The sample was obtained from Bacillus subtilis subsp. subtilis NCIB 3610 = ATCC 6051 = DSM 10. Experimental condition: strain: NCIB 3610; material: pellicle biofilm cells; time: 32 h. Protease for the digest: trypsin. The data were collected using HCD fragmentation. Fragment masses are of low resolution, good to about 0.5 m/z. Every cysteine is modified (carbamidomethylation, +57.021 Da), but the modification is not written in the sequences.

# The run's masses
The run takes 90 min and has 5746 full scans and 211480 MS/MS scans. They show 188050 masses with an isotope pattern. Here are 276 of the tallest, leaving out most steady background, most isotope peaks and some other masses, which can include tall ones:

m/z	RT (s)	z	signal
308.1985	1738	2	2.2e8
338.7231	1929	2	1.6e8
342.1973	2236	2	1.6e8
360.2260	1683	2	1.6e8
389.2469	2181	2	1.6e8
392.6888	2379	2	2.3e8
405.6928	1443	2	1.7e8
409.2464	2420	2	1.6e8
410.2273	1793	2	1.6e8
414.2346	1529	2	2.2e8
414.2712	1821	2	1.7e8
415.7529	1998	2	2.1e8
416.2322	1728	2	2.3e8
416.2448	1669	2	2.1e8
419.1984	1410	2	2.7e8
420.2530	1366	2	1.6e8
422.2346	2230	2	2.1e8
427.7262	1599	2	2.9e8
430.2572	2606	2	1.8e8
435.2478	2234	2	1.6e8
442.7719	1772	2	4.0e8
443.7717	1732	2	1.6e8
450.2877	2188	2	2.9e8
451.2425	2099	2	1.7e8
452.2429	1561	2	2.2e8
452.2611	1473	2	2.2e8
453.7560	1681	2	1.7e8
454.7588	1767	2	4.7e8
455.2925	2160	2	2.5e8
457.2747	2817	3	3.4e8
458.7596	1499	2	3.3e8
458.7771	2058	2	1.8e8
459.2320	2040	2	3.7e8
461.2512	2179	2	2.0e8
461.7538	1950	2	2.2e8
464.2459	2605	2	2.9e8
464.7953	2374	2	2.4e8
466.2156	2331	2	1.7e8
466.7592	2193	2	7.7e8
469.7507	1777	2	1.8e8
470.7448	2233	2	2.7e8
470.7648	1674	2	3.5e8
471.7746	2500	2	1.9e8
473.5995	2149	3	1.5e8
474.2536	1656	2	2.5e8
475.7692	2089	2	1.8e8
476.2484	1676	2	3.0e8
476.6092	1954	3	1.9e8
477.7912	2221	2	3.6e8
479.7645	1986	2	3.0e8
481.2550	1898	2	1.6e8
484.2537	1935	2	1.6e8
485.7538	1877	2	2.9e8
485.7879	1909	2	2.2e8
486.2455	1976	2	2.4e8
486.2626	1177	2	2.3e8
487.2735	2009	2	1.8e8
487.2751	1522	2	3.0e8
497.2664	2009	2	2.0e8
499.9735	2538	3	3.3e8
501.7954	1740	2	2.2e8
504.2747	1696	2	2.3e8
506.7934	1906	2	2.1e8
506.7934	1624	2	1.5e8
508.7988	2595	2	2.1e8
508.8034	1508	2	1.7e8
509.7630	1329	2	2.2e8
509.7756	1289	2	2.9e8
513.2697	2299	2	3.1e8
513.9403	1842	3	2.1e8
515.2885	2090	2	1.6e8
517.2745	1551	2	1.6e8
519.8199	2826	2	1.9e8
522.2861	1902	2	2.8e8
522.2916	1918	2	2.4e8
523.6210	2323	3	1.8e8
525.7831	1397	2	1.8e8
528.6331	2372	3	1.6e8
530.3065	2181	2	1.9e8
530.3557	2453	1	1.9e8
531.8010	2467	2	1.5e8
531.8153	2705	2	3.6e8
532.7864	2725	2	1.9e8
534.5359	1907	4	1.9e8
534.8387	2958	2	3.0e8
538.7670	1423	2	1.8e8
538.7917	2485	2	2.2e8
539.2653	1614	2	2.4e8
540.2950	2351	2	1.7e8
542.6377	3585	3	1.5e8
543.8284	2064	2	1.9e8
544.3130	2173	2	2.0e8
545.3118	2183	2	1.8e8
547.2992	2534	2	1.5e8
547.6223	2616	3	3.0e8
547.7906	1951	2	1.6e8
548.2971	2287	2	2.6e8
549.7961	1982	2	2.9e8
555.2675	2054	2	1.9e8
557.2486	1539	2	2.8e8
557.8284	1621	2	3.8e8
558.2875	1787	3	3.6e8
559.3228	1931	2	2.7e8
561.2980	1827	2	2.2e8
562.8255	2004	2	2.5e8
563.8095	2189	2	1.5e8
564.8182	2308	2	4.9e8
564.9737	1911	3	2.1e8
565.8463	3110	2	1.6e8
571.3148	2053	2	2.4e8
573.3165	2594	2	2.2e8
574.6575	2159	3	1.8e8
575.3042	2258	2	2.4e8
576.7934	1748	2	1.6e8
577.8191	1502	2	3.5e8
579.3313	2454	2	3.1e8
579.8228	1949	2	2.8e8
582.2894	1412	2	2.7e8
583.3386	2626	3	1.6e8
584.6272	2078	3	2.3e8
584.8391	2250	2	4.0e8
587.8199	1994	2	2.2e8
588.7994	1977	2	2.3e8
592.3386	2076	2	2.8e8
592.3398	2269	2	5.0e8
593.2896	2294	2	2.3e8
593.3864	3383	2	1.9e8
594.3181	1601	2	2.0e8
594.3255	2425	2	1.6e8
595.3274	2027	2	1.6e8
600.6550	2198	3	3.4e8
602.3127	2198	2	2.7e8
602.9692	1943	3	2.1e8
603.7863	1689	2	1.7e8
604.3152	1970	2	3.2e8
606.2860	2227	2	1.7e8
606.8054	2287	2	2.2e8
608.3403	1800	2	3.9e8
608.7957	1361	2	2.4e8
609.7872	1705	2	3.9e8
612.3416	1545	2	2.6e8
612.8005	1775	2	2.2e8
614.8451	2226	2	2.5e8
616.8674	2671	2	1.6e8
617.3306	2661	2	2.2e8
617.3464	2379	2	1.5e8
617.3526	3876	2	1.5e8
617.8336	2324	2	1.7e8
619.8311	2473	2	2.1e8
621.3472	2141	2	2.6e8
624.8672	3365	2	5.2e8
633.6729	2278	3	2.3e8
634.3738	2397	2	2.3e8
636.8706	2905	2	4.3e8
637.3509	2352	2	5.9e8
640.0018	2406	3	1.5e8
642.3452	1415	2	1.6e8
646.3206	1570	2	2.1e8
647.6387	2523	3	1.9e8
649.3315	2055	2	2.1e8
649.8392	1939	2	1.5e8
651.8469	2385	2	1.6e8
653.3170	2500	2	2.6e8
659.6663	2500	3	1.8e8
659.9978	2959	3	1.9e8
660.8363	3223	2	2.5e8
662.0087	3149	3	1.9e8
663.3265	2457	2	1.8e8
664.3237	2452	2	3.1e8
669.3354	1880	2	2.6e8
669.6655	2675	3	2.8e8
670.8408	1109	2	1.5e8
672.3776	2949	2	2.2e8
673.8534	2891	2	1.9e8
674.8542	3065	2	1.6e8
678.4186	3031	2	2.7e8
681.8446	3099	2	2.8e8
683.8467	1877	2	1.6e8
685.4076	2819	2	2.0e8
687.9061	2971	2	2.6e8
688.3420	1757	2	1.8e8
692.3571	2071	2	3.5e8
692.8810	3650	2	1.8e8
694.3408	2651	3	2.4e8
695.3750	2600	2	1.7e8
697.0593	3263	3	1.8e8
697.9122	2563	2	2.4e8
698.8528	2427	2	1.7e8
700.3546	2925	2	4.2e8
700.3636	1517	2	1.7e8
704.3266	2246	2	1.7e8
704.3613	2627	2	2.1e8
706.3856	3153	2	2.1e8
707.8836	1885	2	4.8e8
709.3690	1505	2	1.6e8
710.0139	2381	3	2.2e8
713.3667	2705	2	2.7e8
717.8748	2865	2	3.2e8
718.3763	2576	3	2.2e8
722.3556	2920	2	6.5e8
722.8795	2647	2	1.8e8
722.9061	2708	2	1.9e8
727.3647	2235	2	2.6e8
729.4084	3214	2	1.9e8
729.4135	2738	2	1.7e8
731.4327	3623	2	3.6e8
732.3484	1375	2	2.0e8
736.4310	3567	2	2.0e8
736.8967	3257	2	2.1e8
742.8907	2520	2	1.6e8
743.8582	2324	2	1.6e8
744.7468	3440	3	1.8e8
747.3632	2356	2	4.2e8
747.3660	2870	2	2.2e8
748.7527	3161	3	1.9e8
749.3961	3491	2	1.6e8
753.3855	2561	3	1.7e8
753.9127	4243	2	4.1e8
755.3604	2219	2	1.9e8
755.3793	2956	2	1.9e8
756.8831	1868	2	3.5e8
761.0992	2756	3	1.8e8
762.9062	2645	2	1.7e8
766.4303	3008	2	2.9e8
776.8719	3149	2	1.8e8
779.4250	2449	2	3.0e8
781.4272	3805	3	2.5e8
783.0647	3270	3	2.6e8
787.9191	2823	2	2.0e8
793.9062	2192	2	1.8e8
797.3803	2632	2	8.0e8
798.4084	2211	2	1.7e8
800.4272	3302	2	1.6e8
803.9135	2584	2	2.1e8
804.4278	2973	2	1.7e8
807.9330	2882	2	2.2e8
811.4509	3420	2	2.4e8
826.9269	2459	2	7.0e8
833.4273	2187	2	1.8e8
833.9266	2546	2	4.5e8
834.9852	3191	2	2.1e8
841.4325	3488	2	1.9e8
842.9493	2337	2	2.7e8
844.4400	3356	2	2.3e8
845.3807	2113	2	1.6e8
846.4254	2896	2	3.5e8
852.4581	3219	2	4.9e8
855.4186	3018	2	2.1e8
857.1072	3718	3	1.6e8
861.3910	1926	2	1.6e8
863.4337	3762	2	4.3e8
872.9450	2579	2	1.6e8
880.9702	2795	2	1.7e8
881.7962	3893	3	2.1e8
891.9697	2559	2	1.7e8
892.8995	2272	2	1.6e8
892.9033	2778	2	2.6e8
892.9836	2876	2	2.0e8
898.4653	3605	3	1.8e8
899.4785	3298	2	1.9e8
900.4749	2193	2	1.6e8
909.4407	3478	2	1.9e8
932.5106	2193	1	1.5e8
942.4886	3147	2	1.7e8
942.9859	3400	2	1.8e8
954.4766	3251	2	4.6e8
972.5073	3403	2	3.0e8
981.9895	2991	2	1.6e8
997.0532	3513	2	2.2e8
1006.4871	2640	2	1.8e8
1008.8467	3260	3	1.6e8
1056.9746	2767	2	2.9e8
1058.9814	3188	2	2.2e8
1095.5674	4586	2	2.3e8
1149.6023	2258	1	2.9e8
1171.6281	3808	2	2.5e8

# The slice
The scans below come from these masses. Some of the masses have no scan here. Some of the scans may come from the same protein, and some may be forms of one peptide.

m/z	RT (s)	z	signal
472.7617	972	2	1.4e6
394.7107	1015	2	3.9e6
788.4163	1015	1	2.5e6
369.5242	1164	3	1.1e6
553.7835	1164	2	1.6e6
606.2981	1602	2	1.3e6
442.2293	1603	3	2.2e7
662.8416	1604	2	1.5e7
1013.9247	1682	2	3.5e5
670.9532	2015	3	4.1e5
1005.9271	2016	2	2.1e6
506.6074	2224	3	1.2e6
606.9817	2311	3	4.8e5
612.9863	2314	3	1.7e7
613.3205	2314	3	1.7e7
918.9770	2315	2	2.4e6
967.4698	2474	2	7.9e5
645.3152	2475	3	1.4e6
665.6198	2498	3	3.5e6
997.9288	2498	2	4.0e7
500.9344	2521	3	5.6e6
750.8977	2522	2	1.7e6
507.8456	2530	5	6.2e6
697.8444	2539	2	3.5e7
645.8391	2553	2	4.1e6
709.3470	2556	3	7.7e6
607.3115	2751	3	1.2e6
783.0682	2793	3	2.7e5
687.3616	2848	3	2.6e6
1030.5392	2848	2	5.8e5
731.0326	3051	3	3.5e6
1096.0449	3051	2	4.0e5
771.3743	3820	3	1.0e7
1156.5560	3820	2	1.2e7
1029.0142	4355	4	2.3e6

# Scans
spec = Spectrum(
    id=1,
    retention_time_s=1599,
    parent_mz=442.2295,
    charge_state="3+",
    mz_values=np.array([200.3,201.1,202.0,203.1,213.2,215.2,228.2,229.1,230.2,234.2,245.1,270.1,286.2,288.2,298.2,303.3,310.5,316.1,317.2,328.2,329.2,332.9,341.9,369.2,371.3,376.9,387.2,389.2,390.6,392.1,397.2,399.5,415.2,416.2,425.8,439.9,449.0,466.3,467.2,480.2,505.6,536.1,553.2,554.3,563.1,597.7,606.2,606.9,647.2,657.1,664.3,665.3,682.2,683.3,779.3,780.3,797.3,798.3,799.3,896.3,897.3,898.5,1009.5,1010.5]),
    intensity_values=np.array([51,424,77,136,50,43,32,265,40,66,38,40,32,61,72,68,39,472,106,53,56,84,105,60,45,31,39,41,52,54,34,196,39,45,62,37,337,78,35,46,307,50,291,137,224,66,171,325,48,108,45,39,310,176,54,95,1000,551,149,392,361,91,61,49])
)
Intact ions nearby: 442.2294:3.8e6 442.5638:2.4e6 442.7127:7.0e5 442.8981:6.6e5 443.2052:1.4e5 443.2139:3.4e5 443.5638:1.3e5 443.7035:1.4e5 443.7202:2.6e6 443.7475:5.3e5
Peaks accounted for:
- y6, 797.3
- y6 M+1, 798.3
- b3, 316.1
- b2, 201.1
- y7, 896.3
- y7++, 449.0
- y5, 682.2
- y8++, 505.6
- y4, 553.2
- y9++, 563.1
- y6++, 399.5
- y5 M+1, 683.3
- y10++, 606.2
- y4 M+1, 554.3
- y5++, 341.9
- y6-NH3, 780.3
- y3, 466.3
- b3-H2O, 298.2
- y2, 303.3
- y8, 1009.5
- a3, 288.2
- y6-H2O, 779.3
- y8 M+1, 1010.5
- y5-H2O, 664.3
Shortlist:
  ISDLVDESYKR (99%)
Source protein: Glutamyl-tRNA(Gln) amidotransferase subunit A (gatA, O06491)

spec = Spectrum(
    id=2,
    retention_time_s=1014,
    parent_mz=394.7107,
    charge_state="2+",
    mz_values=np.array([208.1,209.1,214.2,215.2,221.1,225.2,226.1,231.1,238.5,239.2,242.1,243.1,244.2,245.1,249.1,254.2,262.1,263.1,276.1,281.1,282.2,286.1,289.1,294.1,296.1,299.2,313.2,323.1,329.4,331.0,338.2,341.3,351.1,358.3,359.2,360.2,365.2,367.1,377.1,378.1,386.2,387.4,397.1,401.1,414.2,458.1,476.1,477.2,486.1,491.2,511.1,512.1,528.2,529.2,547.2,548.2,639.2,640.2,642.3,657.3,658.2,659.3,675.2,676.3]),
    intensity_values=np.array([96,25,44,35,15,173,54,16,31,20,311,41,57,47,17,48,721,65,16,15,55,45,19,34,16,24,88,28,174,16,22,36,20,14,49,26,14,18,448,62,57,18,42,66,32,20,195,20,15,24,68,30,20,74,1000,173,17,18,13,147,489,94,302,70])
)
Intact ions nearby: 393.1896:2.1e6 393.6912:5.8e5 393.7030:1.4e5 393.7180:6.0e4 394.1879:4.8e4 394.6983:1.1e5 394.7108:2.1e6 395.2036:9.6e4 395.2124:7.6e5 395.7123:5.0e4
Peaks accounted for:
- y5, 547.2
- y2, 262.1
- y6-NH3, 658.2
- y3, 377.1
- b2, 242.1
- y6, 675.2
- y4, 476.1
- b2-NH3, 225.2
- y5 M+1, 548.2
- y6-H2O, 657.3
- y6-NH3 M+1, 659.3
- b3, 313.2
- y5-H2O, 529.2
- y6 M+1, 676.3
- y3 M+1, 378.1
- y2-H2O, 244.2
- y3-H2O, 359.2
- y4-H2O, 458.1
- y4 M+1, 477.2
Shortlist:
  IQAVDDK (99%)
Source protein: Glutamyl-tRNA(Gln) amidotransferase subunit A (gatA, O06491)

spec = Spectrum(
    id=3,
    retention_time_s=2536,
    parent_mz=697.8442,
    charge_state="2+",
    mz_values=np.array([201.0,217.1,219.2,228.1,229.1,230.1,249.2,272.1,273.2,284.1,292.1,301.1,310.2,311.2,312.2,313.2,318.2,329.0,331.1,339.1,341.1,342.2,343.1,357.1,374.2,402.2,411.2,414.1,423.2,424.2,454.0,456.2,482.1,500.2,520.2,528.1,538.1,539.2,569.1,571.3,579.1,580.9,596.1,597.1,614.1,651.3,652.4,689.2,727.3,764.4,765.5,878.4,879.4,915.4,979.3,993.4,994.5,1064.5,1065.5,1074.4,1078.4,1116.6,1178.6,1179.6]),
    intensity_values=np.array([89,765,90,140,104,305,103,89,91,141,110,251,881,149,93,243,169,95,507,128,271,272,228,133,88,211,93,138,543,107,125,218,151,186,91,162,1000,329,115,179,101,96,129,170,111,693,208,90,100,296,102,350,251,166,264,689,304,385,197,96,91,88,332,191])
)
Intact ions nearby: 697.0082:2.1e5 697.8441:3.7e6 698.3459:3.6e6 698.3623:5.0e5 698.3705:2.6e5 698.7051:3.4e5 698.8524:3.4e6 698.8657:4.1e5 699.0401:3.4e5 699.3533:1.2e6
Peaks accounted for:
- y4, 538.1
- y2, 310.2
- b2, 217.1
- y5, 651.3
- y8, 993.4
- y3, 423.2
- b3, 331.1
- y9, 1064.5
- y7, 878.4
- y10, 1178.6
- y4 M+1, 539.2
- y8 M+1, 994.5
- y6, 764.4
- y7 M+1, 879.4
- b3-H2O, 313.2
- b4, 402.2
- y5 M+1, 652.4
- y9 M+1, 1065.5
- y10 M+1, 1179.6
- b5-NH3, 500.2
- b6-NH3, 614.1
- y2-H2O, 292.1
- y3 M+1, 424.2
- y6 M+1, 765.5
- b7-NH3, 727.3
- y4-H2O, 520.2
- a4, 374.2
Shortlist:
  TDNADNLIDLYK (99%)
Source protein: Glutamyl-tRNA(Gln) amidotransferase subunit A (gatA, O06491)

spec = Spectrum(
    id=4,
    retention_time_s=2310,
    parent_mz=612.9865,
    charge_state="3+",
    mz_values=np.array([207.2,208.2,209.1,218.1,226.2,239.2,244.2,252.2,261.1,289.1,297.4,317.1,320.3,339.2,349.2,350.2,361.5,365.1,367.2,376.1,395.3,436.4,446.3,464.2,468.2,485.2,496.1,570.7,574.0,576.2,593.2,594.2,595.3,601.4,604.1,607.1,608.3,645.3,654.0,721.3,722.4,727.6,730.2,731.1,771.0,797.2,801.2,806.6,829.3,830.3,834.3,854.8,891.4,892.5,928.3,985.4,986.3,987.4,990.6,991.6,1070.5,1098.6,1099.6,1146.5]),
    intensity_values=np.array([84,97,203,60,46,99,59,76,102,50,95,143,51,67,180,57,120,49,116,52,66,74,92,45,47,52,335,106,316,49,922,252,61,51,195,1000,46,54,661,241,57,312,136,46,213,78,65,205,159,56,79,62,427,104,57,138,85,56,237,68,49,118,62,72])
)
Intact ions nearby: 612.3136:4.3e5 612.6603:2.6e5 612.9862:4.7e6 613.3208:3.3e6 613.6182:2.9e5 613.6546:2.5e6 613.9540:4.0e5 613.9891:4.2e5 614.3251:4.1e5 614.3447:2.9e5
Peaks accounted for:
- precursor-H2O+++, 607.1
- y5, 593.2
- y12++, 654.0
- y8, 891.4
- y4 or y9++, 496.1
- y11++, 574.0
- y13++, 727.6
- y5 M+1, 594.2
- y6, 721.3
- y9, 990.6
- y14++, 771.0
- y15++, 806.6
- b2-NH3, 209.1
- b8-H2O, 829.3
- b10-H2O, 985.4
- b7-H2O, 730.2
- y6++, 361.5
- b11-H2O, 1098.6
- b4-NH3, 367.2
- y8 M+1, 892.5
- b2-H2O, 208.2
- y8++, 446.3
- b10-H2O M+1, 986.3
- y7, 834.3
- y11, 1146.5
- y9 M+1, 991.6
- y3, 395.3
- b11-H2O M+1, 1099.6
- y6 M+1, 722.4
- b8-H2O M+1, 830.3
- y5-NH3, 576.2
- b2, 226.2
Shortlist:
  QPASFCGVVGLKPTYGR (99%)
Source protein: Glutamyl-tRNA(Gln) amidotransferase subunit A (gatA, O06491)

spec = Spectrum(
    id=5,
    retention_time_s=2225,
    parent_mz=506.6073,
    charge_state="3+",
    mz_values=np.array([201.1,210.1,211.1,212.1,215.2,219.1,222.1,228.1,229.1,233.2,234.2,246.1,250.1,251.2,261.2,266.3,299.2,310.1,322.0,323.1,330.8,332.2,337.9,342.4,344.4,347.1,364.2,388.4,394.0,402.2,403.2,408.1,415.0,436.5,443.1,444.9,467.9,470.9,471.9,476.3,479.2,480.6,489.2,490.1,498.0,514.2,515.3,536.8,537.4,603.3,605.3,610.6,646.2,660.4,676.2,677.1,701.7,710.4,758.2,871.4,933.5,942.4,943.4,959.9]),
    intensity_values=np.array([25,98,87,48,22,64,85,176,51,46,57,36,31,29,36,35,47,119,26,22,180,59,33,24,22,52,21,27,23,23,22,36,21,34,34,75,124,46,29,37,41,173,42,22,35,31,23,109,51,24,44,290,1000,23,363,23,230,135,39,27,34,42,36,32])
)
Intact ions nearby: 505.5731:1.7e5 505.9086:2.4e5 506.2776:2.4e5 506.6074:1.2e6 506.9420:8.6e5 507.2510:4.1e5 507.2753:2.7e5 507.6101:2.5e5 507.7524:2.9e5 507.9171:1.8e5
Peaks accounted for:
- y11++, 646.2
- y10++, 610.6
- y5++, 330.8
- b2, 228.1
- y8++, 480.6
- y12++, 710.4
- y12-H2O+++ or y12-NH3+++, 467.9
- y9++, 536.8
- b2-H2O, 210.1
- b3, 299.2
- y2, 246.1
- y6++, 388.4
- y5, 660.4
- y3, 402.2
Shortlist:
  VQAFLALDEERAR (99%)
Source protein: Glutamyl-tRNA(Gln) amidotransferase subunit A (gatA, O06491)

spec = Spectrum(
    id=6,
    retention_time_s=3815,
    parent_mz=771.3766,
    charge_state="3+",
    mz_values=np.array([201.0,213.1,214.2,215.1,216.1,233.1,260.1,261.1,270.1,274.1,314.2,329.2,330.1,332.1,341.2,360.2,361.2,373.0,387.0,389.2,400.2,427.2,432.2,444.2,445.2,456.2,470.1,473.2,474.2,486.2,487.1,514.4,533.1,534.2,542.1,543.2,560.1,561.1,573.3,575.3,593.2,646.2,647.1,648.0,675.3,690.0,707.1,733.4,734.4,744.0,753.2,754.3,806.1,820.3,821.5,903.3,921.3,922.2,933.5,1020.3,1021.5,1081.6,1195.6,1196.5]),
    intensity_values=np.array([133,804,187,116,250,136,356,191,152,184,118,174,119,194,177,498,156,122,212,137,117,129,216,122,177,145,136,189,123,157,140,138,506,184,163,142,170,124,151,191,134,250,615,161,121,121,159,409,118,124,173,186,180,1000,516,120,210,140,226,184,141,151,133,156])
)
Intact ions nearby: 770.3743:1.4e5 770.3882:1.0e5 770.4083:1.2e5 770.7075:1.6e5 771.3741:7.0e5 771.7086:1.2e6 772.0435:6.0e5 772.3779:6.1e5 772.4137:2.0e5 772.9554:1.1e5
Peaks accounted for:
- y8, 820.3
- y12++, 647.1
- y8 M+1, 821.5
- y5, 533.1
- y7, 733.4
- y2, 260.1
- y6, 646.2
- y9, 933.5
- y4, 432.2
- b9, 921.3
- y14++, 754.3
- b10, 1020.3
- y5 M+1, 534.2
- b10 M+1, 1021.5
- b9 M+1, 922.2
- b6, 593.2
- y11, 1195.6
- b9-H2O, 903.3
- y7 M+1, 734.4
Shortlist:
  MDSTSANVDVPDFLSSLTGDIK (90%)
Source protein: Glutamyl-tRNA(Gln) amidotransferase subunit A (gatA, O06491)

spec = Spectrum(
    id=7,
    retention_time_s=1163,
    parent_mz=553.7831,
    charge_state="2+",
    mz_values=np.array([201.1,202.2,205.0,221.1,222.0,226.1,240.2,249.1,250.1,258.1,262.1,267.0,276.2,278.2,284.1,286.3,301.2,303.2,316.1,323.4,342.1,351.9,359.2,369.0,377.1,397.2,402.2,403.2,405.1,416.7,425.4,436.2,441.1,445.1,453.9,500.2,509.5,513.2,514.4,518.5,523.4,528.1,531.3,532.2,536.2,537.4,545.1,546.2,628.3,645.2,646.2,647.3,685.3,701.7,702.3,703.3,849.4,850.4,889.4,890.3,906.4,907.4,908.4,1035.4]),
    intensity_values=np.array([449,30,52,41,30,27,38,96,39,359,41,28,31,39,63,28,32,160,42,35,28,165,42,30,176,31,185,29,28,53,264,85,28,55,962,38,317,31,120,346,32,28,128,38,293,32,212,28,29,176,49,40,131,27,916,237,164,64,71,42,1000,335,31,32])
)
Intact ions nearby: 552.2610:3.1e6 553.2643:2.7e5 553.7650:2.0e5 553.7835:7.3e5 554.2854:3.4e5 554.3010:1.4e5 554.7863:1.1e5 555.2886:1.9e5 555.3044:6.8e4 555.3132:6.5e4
Peaks accounted for:
- y8, 906.4
- y8++, 453.9
- y6, 702.3
- b2, 201.1
- b3, 258.1
- y9++, 518.5
- y8 M+1, 907.4
- y7++, 425.4
- y6 M+1, 703.3
- precursor-H2O++, 545.1
- y3, 402.2
- y5, 645.2
- a4, 377.1
- y6++, 351.9
- y7, 849.4
- y2, 303.2
- y6-NH3, 685.3
- y4, 531.3
- y8-NH3, 889.4
- y7 M+1, 850.4
- y5 M+1, 646.2
- y8-NH3 M+1, 890.3
- b3-H2O, 240.2
- y4 M+1, 532.2
- y9, 1035.4
- y4-H2O, 513.2
- y5-NH3, 628.3
- y3 M+1, 403.2
- b4, 405.1
Shortlist:
  AEGFGNEVKR (99%)
Source protein: Glutamyl-tRNA(Gln) amidotransferase subunit A (gatA, O06491)

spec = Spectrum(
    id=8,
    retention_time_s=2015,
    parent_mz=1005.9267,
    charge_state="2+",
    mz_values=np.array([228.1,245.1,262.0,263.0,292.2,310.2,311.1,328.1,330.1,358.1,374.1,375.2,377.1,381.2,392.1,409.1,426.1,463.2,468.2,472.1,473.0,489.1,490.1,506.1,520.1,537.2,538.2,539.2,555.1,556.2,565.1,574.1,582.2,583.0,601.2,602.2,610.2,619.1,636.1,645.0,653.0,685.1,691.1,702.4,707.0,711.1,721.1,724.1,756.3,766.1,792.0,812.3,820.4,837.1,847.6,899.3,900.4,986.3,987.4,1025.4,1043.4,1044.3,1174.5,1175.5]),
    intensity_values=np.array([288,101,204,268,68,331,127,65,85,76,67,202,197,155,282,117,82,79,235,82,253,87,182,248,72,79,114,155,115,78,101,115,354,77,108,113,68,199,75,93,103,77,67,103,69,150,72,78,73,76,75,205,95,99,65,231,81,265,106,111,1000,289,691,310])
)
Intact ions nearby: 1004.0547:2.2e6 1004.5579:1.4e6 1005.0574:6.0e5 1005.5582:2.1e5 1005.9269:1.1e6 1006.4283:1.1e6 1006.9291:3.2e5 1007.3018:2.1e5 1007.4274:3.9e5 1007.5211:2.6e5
Peaks accounted for:
- y10, 1043.4
- y11, 1174.5
- y5, 582.2
- y2, 310.2
- y11 M+1, 1175.5
- y10 M+1, 1044.3
- b2, 228.1
- y9, 986.3
- b4-NH3, 473.0
- y4, 468.2
- y8, 899.3
- y7, 812.3
- b5, 619.1
- b4, 490.1
- y3, 381.2
- y6, 711.1
- b5-NH3, 602.2
- b9 or y10-H2O, 1025.4
- b5-H2O, 601.2
- y9 M+1, 987.4
- b7, 837.1
- b4-H2O, 472.1
- y8 M+1, 900.4
- y5 M+1, 583.0
- b6, 766.1
- b3-NH3, 358.1
- y2-H2O, 292.2
Shortlist:
  LNM[+15.9949]DEFAMGSSTENSAYK (99%)
Source protein: Glutamyl-tRNA(Gln) amidotransferase subunit A (gatA, O06491)

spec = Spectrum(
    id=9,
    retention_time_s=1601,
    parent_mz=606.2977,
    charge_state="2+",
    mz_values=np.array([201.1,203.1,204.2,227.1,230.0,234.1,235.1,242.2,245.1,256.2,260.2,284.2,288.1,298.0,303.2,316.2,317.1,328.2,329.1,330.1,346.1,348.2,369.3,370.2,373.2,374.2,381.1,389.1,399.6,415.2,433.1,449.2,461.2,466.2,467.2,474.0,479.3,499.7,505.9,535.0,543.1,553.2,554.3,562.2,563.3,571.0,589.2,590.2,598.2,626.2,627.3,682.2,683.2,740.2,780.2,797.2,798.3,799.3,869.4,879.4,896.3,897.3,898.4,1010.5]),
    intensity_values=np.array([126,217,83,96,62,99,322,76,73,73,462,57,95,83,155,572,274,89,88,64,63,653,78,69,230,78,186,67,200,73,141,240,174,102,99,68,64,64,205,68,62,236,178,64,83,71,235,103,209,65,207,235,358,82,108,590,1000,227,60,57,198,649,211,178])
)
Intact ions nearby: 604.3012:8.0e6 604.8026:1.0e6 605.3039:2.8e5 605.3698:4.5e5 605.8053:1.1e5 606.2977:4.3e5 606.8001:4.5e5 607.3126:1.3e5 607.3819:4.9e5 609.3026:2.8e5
Compared with scan 1, this peptide measures about 113.09 Da lighter. The two peak together, so the shorter may have broken off the longer in the ion source. Recurring here: that scan's y2, y3, y4, y5, y6 and y7. Moved by the same mass: scan 1's b3 to 203.1 (b2 here).
Peaks accounted for:
- y6, 797.2
- b3, 316.2
- y3-NH3 or y7++, 449.2
- y4, 553.2
- y5, 682.2
- b2, 203.1
- y7, 896.3
- y2, 303.2
- y6-NH3, 780.2
- y3, 466.2
- a3, 288.1
- b3-H2O, 298.0
- b4, 415.2
- y7-NH3, 879.4
Shortlist:
  SDLVDESYKR (99%)
Source protein: Glutamyl-tRNA(Gln) amidotransferase subunit A (gatA, O06491)

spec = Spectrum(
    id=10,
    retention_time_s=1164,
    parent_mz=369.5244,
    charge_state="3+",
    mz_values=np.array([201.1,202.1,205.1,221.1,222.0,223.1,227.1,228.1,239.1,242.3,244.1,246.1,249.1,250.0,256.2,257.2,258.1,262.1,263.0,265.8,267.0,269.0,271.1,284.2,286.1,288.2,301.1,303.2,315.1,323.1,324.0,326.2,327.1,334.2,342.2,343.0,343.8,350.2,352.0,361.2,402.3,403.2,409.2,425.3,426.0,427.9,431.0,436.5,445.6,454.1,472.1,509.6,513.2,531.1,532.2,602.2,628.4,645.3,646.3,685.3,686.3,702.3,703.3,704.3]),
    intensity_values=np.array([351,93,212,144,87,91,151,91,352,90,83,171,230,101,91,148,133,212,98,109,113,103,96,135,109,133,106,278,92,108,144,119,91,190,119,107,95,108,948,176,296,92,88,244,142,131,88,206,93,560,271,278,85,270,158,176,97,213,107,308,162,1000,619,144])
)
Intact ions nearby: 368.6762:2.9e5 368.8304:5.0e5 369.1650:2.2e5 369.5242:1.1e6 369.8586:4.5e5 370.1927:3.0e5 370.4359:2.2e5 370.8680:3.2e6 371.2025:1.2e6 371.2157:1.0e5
Same neutral mass as scan 7, in a different charge state and at about the same time. Recurring here: scan 7's b2, y2, y3, y5, y6, y6++, y7++ and y8++.
Peaks accounted for:
- y6, 702.3
- y6++, 352.0
- y8++, 454.1
- b2, 201.1
- y3, 402.3
- y2, 303.2
- y7++, 425.3
- y5, 645.3
- y2-NH3, 286.1
- y5++, 323.1
- y5 M+1, 646.3
- y3 M+1, 403.2
Shortlist:
  AEGFGNEVKR (99%)
Source protein: Glutamyl-tRNA(Gln) amidotransferase subunit A (gatA, O06491)

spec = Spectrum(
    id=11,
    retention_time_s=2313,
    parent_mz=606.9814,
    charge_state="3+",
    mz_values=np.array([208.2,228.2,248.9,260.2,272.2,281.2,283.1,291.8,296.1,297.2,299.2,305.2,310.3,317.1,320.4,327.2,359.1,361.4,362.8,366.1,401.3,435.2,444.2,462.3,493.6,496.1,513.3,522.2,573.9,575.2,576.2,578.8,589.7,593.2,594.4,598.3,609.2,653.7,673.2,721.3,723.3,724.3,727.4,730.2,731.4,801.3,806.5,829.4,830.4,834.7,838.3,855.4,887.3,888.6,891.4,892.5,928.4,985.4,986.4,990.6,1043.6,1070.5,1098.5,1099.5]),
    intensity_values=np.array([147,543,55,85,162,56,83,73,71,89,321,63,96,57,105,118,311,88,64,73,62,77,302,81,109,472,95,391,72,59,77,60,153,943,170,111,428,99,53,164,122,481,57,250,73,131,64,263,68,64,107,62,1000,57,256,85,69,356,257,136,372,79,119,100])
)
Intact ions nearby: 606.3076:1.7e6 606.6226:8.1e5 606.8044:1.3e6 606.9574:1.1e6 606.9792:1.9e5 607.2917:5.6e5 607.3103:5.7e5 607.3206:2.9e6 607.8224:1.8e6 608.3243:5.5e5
Peaks accounted for: none made
Shortlist: unknown

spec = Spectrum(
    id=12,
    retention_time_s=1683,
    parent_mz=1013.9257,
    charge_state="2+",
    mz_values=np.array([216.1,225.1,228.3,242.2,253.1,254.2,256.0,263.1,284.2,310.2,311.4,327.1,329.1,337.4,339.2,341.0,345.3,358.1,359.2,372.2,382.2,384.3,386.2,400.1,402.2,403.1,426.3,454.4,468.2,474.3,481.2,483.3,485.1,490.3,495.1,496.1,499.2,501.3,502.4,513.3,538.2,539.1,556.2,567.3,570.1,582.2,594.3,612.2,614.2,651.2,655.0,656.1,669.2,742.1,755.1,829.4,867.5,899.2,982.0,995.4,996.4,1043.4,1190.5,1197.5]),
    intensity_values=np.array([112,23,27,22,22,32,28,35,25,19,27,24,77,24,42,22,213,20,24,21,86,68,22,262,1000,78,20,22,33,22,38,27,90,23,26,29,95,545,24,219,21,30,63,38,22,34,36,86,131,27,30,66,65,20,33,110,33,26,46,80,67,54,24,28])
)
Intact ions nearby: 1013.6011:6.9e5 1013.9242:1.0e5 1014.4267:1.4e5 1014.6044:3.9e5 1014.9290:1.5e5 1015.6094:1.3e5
Relative to scan 8, the neutral mass is about 16.00 Da heavier. Shared peaks include scan 8's b2, b4, y2, y4, y5 and y10. Shifted by that mass: that scan's y11 to 1190.5.
Peaks accounted for:
- y10-H2O++, 513.3
- y9-H2O++ or y9-NH3++, 485.1
- y10, 1043.4
- y5, 582.2
- y4, 468.2
- b11-H2O, 1197.5
- b2, 228.3
- y11, 1190.5
- b4, 490.3
- b3-NH3, 358.1
- y2, 310.2
Shortlist:
  LNM[+15.9949]DEFAM[+15.9949]GSSTENSAYK (90%)
Source protein: Glutamyl-tRNA(Gln) amidotransferase subunit A (gatA, O06491)

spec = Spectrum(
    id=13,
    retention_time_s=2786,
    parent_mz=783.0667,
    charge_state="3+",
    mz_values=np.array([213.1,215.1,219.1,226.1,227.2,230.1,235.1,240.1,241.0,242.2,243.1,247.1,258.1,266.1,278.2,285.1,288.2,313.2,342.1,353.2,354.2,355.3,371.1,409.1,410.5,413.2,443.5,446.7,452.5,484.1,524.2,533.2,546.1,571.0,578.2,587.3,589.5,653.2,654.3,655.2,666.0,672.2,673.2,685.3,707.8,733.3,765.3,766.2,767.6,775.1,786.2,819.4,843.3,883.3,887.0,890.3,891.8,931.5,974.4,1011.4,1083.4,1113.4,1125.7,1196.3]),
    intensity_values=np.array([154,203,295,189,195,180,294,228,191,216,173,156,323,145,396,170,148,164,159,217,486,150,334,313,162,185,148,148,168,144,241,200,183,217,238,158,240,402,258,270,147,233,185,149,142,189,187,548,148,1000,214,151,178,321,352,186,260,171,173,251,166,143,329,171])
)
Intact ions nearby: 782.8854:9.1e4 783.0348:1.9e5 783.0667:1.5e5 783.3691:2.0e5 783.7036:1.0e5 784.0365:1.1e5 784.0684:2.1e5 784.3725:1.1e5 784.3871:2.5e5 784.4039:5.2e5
Peaks accounted for:
- b4++ or y2-NH3, 258.1
- b6-NH3 or y5-NH3, 655.2
- b11++, 589.5
- y5 or b6, 672.2
- b5, 571.0
- b8, 890.3
- b10++, 546.1
- b7, 819.4
- y8, 1113.4
Shortlist:
  RIMLGTFALSSGYYDAYYKK (60%)
Source protein: Glutamyl-tRNA(Gln) amidotransferase subunit A (gatA, O06491), if the peptide is right

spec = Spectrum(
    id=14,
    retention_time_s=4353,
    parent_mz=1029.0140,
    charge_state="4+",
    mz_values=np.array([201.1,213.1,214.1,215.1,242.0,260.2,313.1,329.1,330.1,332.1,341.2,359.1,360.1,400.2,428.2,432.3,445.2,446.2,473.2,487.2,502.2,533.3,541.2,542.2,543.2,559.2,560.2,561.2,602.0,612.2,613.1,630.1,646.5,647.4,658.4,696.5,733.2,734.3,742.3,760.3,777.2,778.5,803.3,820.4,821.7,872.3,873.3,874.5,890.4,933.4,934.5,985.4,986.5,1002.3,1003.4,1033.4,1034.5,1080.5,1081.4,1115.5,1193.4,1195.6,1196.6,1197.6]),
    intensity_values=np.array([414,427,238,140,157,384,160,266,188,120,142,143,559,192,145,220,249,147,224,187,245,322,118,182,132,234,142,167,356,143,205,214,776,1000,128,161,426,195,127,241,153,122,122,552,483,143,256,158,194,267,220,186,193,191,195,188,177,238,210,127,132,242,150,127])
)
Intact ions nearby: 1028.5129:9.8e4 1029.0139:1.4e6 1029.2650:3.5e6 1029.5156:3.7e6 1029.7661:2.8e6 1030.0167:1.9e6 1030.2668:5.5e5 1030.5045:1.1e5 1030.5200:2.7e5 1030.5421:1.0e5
Compared with scan 6, this peptide measures about 1800.92 Da heavier. The peaks in common include scan 6's y2, y4, y5, y6, y7, y8 and y11.
Peaks accounted for:
- y6, 646.5
- y8, 820.4
- y7, 733.2
- b2, 201.1
- y2, 260.2
- b11++, 602.0
- y5, 533.3
- b4, 445.2
- y11, 1195.6
- b7-NH3, 760.3
- y10, 1080.5
- b5, 559.2
- y4, 432.3
- y7 M+1, 734.3
- b9, 1003.4
- b8, 890.4
- b9-NH3, 986.5
- y20++, 1033.4
- b9-H2O, 985.4
- b5-NH3, 542.2
- y13++, 696.5
- y11 M+1, 1196.6
- b6-H2O, 612.2
- y8-NH3 or y15++, 803.3
- b5-H2O, 541.2
Shortlist:
  TVEDNAFLLQAISGVDKMDSTSANVDVPDFLSSLTGDIK (99%)
Source protein: Glutamyl-tRNA(Gln) amidotransferase subunit A (gatA, O06491)

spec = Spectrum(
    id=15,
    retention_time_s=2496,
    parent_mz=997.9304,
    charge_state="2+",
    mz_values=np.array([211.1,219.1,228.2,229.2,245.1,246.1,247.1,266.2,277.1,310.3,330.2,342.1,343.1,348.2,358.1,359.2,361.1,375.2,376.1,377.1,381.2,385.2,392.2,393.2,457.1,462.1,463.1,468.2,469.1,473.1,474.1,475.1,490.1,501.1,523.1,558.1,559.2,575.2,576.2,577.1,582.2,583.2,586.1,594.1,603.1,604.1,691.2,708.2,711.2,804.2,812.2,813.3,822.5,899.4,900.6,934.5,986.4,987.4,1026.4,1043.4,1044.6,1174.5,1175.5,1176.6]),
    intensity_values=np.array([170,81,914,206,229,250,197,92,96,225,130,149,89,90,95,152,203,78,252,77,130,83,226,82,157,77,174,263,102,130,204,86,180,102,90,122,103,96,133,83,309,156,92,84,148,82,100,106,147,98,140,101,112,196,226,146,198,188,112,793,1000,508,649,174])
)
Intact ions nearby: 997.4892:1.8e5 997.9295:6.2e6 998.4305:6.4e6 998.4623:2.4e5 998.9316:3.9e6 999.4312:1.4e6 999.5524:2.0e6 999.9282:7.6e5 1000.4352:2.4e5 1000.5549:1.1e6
Compared with scan 8, this peptide measures about 15.99 Da lighter. Recurring here: scan 8's y4, y5, y6, y7, y8, y9, y10 and y11. Shifted by that mass: that scan's b4 to 474.1, b5 to 603.1.
Peaks accounted for:
- b2, 228.2
- y10, 1043.4
- y11, 1174.5
- y5, 582.2
- y4, 468.2
- y2, 310.3
- b4, 474.1
- y9, 986.4
- y8, 899.4
- b2-NH3, 211.1
- b4-NH3, 457.1
- y5 M+1, 583.2
- b3, 359.2
- b3-NH3, 342.1
- b5, 603.1
- y6, 711.2
- y7, 812.2
- y3, 381.2
- y10-NH3, 1026.4
- y4 M+1, 469.1
- b7-NH3, 804.2
- a5, 575.2
- b5-NH3, 586.1
- b4 M+1, 475.1
Shortlist:
  LNMDEFAMGSSTENSAYK (99%)
Source protein: Glutamyl-tRNA(Gln) amidotransferase subunit A (gatA, O06491)

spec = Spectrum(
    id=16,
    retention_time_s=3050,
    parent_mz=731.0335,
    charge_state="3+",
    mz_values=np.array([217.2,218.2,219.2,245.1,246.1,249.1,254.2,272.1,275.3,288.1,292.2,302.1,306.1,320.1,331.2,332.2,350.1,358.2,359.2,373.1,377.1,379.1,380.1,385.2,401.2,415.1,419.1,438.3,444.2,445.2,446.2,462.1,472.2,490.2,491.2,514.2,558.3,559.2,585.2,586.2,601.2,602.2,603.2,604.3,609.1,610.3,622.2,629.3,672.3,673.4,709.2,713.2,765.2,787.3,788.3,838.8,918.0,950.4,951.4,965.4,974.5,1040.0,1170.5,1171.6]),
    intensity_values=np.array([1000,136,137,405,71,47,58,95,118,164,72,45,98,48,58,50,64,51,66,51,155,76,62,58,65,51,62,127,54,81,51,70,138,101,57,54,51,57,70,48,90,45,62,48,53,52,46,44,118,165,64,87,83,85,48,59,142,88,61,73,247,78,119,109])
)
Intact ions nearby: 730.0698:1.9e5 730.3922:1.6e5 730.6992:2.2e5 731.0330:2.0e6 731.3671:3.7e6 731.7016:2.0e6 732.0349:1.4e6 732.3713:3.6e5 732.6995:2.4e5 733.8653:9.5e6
Peaks accounted for:
- a2, 217.2
- b2, 245.1
- y17++, 974.5
- y3, 438.3
- y9, 1170.5
- y5, 672.3
- y2, 275.3
- y9 M+1, 1171.6
- y4, 601.2
- y7, 950.4
- y6, 787.3
- y13++, 765.2
- y7 M+1, 951.4
- b3, 358.2
- b4, 415.1
- y6 M+1, 788.3
- y4 M+1, 602.2
- y10++, 629.3
Shortlist:
  IMLGTFALSSGYYDAYYKK (99%)
Source protein: Glutamyl-tRNA(Gln) amidotransferase subunit A (gatA, O06491)

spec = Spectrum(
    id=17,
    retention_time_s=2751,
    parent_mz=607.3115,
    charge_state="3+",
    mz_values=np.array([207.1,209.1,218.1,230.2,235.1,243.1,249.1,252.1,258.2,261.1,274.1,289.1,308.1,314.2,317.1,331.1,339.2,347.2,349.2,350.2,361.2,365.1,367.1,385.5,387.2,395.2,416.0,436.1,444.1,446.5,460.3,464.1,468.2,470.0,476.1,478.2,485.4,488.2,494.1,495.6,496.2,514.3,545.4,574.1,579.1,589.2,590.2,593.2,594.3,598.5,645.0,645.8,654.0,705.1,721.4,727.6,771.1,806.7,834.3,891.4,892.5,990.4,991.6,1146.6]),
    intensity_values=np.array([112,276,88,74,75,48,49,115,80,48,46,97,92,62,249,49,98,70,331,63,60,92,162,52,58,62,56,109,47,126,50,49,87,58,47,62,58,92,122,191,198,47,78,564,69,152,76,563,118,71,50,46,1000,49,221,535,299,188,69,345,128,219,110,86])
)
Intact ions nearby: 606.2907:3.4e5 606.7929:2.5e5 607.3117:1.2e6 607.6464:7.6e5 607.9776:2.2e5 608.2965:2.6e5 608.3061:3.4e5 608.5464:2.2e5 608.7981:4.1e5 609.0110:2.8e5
Against scan 4, this peptide measures about 17.02 Da lighter. Recurring here: that scan's y8++, y9, y11, y11++, y12++, y13++, y14++ and y15++. Moved by the same mass: that scan's b2 to 209.1.
Peaks accounted for:
- y12++, 654.0
- y11++, 574.1
- y5, 593.2
- y13++, 727.6
- y8, 891.4
- y14++, 771.1
- b2, 209.1
- y6, 721.4
- y9, 990.4
- y4, 496.2
- y9++, 495.6
- y15++, 806.7
- b4, 367.1
- y8 M+1, 892.5
- y8++, 446.5
- b10++, 494.1
- y5 M+1, 594.3
- a3, 252.1
- y9 M+1, 991.6
- y11, 1146.6
- y10++, 545.4
- y7, 834.3
- y4-H2O, 478.2
- y3, 395.2
- y6++, 361.2
Shortlist:
  [-17.0265]-QPASFCGVVGLKPTYGR (99%)
Source protein: Glutamyl-tRNA(Gln) amidotransferase subunit A (gatA, O06491)

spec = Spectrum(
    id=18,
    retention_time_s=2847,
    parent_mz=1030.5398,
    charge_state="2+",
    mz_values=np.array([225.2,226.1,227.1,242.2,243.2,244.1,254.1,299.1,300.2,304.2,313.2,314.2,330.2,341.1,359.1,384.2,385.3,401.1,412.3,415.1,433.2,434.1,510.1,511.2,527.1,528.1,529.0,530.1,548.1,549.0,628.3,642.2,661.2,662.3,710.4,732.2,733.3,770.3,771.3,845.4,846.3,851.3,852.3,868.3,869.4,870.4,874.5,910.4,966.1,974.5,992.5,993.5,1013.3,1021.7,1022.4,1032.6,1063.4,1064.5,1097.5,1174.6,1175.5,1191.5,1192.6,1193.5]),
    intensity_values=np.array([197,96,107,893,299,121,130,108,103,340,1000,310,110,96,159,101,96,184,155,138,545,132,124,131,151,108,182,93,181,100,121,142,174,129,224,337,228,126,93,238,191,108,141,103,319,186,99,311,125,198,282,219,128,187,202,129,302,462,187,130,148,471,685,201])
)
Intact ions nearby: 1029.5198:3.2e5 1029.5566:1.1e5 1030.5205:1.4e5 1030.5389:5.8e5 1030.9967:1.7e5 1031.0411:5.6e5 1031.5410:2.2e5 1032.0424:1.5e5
Peaks accounted for:
- b3, 313.2
- b2, 242.2
- y3, 433.2
- y10, 1191.5
- y2, 304.2
- y6, 732.2
- b8, 869.4
- y16++, 910.4
- y9, 1063.4
- y8, 992.5
- y7, 845.4
- y8 M+1, 993.5
- precursor-H2O++, 1021.7
- b8 M+1, 870.4
- y4, 548.1
- y5, 661.2
- b4, 412.3
- b5, 527.1
- b6, 642.2
- b8-NH3, 852.3
- y3 M+1, 434.1
- b7, 770.3
- b8-H2O, 851.3
- a4, 384.2
- y15++, 874.5
Shortlist:
  IQAVDDKVQAFLALDEER (99%)
Source protein: Glutamyl-tRNA(Gln) amidotransferase subunit A (gatA, O06491)

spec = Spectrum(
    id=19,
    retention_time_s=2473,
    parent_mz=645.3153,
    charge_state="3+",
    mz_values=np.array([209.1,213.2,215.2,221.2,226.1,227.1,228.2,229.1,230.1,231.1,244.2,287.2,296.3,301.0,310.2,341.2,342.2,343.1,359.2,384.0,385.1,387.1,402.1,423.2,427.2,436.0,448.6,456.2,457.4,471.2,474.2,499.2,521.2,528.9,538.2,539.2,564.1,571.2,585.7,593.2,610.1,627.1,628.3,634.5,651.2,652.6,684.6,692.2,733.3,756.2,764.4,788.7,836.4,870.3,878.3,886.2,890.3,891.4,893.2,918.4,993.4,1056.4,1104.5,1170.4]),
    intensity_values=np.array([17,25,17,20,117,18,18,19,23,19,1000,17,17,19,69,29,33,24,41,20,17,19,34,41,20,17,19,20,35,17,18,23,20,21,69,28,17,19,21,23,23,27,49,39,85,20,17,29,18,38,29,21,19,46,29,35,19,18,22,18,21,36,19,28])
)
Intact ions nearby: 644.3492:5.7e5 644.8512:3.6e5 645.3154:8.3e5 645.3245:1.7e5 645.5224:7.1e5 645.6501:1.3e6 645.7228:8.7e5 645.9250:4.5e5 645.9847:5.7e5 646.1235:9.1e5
Compared with scan 3, this peptide measures about 539.25 Da heavier. Recurring here: scan 3's y2, y3, y4, y5, y6, y7 and y8. Moved by the same mass: scan 3's b3 to 870.3 (b7 here).
Peaks accounted for:
- y5, 651.2
- y4, 538.2
- y2, 310.2
- b7, 870.3
- y3, 423.2
- b9, 1056.4
- y7, 878.3
- y6, 764.4
- y4 M+1, 539.2
- b10, 1170.4
- b10++, 585.7
- y8, 993.4
Shortlist:
  YGYRTDNADNLIDLYK (99%)
Source protein: Glutamyl-tRNA(Gln) amidotransferase subunit A (gatA, O06491)

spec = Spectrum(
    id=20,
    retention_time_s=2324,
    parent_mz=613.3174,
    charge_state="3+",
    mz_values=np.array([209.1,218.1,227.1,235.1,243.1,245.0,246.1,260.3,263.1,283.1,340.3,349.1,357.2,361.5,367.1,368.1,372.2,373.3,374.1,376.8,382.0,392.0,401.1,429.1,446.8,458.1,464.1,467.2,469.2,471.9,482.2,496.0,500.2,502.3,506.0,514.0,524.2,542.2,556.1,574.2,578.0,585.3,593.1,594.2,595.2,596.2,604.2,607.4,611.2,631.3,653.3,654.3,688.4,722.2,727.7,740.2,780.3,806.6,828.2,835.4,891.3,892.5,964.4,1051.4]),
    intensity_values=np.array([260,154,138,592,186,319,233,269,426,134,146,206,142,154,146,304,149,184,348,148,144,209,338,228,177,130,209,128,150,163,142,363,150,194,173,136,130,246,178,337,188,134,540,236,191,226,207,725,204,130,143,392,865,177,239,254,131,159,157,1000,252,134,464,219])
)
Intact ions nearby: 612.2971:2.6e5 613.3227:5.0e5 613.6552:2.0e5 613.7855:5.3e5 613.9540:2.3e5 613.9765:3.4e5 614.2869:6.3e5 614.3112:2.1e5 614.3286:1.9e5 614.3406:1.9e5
Relative to scan 4, the neutral mass is about 0.99 Da heavier. Recurring here: scan 4's y5, y8, y11++, y12++ and y15++.
Peaks accounted for:
- precursor-H2O+++, 607.4
- y5, 593.1
- y12++, 654.3
- y4, 496.0
- y11++, 574.2
- y8, 891.3
- y5 M+1, 594.2
- b14++, 722.2
- y15++, 806.6
- b4-H2O, 367.1
- b2, 227.1
- y8 M+1, 892.5
Shortlist:
  Q[+0.9840]PASFCGVVGLKPTYGR (50%)
Source protein: Glutamyl-tRNA(Gln) amidotransferase subunit A (gatA, O06491), if the peptide is right

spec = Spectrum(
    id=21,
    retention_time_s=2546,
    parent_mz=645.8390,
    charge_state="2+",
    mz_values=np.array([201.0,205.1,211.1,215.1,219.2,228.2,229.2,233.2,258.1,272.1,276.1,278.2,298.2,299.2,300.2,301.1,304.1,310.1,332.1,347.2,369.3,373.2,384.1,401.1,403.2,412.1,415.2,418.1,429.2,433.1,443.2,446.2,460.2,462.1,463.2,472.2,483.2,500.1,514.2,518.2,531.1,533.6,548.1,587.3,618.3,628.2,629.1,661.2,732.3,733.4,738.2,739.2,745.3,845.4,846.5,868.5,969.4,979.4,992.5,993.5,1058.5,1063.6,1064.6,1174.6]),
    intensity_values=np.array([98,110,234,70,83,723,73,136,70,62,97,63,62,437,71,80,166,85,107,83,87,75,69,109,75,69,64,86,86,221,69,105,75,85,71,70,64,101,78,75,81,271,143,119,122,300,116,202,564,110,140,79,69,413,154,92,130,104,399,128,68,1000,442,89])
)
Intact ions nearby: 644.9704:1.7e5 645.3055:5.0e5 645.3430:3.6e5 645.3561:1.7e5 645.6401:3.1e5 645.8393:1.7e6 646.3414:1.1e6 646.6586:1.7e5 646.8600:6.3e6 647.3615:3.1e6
Relative to scan 5, this peptide measures about 227.14 Da lighter. The peaks in common include scan 5's b2 and b3. Moved by the same mass: scan 5's y5 to 433.1 (y3 here).
Peaks accounted for:
- y9, 1063.6
- b2, 228.2
- y6, 732.3
- y9 M+1, 1064.6
- b3, 299.2
- y7, 845.4
- y8, 992.5
- b2-NH3, 211.1
- y3, 433.1
- y5, 661.2
- y2, 304.1
- y7 M+1, 846.5
- y4, 548.1
- b9-H2O, 969.4
- y8 M+1, 993.5
- y10-H2O++, 587.3
- y6 M+1, 733.4
- b4, 446.2
- b4-NH3, 429.2
- a4, 418.1
- y4-NH3, 531.1
- y3-H2O, 415.2
Shortlist:
  VQAFLALDEER (99%)
Source protein: Glutamyl-tRNA(Gln) amidotransferase subunit A (gatA, O06491)

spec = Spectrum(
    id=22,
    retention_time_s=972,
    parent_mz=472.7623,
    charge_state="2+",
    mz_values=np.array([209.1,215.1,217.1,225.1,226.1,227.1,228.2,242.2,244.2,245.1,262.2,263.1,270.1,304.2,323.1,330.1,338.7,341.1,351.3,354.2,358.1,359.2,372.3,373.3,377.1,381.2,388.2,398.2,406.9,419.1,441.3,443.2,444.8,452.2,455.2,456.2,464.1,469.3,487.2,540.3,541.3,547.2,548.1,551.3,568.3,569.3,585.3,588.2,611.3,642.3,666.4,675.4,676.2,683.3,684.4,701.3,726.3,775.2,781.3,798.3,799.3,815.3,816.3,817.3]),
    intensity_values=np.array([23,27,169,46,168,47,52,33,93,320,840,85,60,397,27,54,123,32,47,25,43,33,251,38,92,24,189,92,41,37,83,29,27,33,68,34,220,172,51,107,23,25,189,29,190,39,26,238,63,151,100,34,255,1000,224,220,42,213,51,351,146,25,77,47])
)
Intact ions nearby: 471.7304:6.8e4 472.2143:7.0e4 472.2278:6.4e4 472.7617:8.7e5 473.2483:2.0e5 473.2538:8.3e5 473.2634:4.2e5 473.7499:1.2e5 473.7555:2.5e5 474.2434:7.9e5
Relative to scan 2, the neutral mass is about 156.10 Da heavier. The peaks in common include scan 2's y2, y3 and y5. Shifted by that mass: scan 2's b2 to 398.2 (b3 here), b3 to 469.3 (b4 here).
Peaks accounted for:
- b6, 683.3
- y2, 262.2
- b7, 798.3
- y2-NH3, 245.1
- b6 M+1, 684.4
- b5, 568.3
- b4, 469.3
- b7 M+1, 799.3
- a5, 540.3
- y2-H2O, 244.2
- y3, 377.1
- b3, 398.2
- b2, 270.1
- b7-NH3, 781.3
- b5 M+1, 569.3
- b4-NH3, 452.2
- a2, 242.2
- b5-NH3, 551.3
- y5, 547.2
- b3-NH3, 381.2
Shortlist:
  RIQAVDDK (99%)
Source protein: Glutamyl-tRNA(Gln) amidotransferase subunit A (gatA, O06491)

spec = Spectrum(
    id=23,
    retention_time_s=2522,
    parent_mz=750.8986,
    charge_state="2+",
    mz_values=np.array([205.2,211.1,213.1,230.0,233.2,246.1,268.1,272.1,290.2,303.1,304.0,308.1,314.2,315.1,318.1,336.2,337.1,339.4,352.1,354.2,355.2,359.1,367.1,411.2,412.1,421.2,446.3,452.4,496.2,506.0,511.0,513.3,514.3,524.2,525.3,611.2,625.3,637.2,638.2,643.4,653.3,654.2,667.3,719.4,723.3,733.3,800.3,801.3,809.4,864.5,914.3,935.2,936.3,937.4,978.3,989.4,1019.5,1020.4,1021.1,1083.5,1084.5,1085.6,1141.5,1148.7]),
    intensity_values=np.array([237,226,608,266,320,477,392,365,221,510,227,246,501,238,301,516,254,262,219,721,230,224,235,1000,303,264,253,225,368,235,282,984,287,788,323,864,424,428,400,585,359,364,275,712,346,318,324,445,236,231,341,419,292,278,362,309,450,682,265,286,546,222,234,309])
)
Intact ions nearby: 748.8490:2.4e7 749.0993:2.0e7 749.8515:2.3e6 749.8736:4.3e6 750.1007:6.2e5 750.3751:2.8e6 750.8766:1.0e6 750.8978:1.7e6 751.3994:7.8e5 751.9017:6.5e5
Peaks accounted for:
- b4, 411.2
- y5, 513.3
- b5, 524.2
- b3, 354.2
- b3-H2O, 336.2
- y3, 303.1
- y2, 246.1
- b6, 637.2
- b5 M+1, 525.3
- b4 M+1, 412.1
- y5 M+1, 514.3
- b8++, 421.2
- b5-H2O, 506.0
- y8, 864.5
- b3 M+1, 355.2
- y7++, 359.1
Shortlist:
  SEHGLLFGM[+15.9949]PIGVK (99%)
Source protein: Glutamyl-tRNA(Gln) amidotransferase subunit A (gatA, O06491)

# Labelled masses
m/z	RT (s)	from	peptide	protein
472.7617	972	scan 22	RIQAVDDK	gatA
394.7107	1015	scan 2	IQAVDDK	gatA
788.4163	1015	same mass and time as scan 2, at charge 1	IQAVDDK	gatA
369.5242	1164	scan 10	AEGFGNEVKR	gatA
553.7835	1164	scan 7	AEGFGNEVKR	gatA
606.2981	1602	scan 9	SDLVDESYKR	gatA
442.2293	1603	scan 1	ISDLVDESYKR	gatA
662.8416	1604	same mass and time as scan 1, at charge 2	ISDLVDESYKR	gatA
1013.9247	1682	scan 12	LNM[+15.9949]DEFAM[+15.9949]GSSTENSAYK	gatA
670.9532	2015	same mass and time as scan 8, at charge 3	LNM[+15.9949]DEFAMGSSTENSAYK	gatA
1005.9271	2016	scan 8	LNM[+15.9949]DEFAMGSSTENSAYK	gatA
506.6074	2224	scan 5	VQAFLALDEERAR	gatA
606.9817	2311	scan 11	unlabelled	-
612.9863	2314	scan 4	QPASFCGVVGLKPTYGR	gatA
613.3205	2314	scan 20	Q[+0.9840]PASFCGVVGLKPTYGR (uncertain)	gatA, if the peptide is right
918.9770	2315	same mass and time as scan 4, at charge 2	QPASFCGVVGLKPTYGR	gatA
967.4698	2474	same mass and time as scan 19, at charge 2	YGYRTDNADNLIDLYK	gatA
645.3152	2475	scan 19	YGYRTDNADNLIDLYK	gatA
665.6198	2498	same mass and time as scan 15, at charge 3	LNMDEFAMGSSTENSAYK	gatA
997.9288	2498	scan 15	LNMDEFAMGSSTENSAYK	gatA
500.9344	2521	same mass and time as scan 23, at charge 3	SEHGLLFGM[+15.9949]PIGVK	gatA
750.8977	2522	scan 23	SEHGLLFGM[+15.9949]PIGVK	gatA
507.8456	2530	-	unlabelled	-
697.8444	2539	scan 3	TDNADNLIDLYK	gatA
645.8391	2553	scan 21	VQAFLALDEER	gatA
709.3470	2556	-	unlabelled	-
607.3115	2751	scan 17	[-17.0265]-QPASFCGVVGLKPTYGR	gatA
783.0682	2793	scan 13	RIMLGTFALSSGYYDAYYKK (uncertain)	gatA, if the peptide is right
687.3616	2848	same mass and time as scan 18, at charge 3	IQAVDDKVQAFLALDEER	gatA
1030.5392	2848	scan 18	IQAVDDKVQAFLALDEER	gatA
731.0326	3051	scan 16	IMLGTFALSSGYYDAYYKK	gatA
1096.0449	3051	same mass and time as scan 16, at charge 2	IMLGTFALSSGYYDAYYKK	gatA
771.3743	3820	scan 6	MDSTSANVDVPDFLSSLTGDIK	gatA
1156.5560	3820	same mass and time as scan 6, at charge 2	MDSTSANVDVPDFLSSLTGDIK	gatA
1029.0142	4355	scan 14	TVEDNAFLLQAISGVDKMDSTSANVDVPDFLSSLTGDIK	gatA

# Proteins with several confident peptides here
- Scans 1, 2, 3, 4, 5, 6, 7, 8, 9, 10, 12, 14, 15, 16, 17, 18, 19, 21, 22 and 23: 16 peptides of Glutamyl-tRNA(Gln) amidotransferase subunit A (gatA, O06491). These scans cover residues 22-52, 66-79, 122-139, 181-197, 219-257, 329-344, 348-357 and 359-377 of its 485 residues. Scans 13 and 20 may belong here too.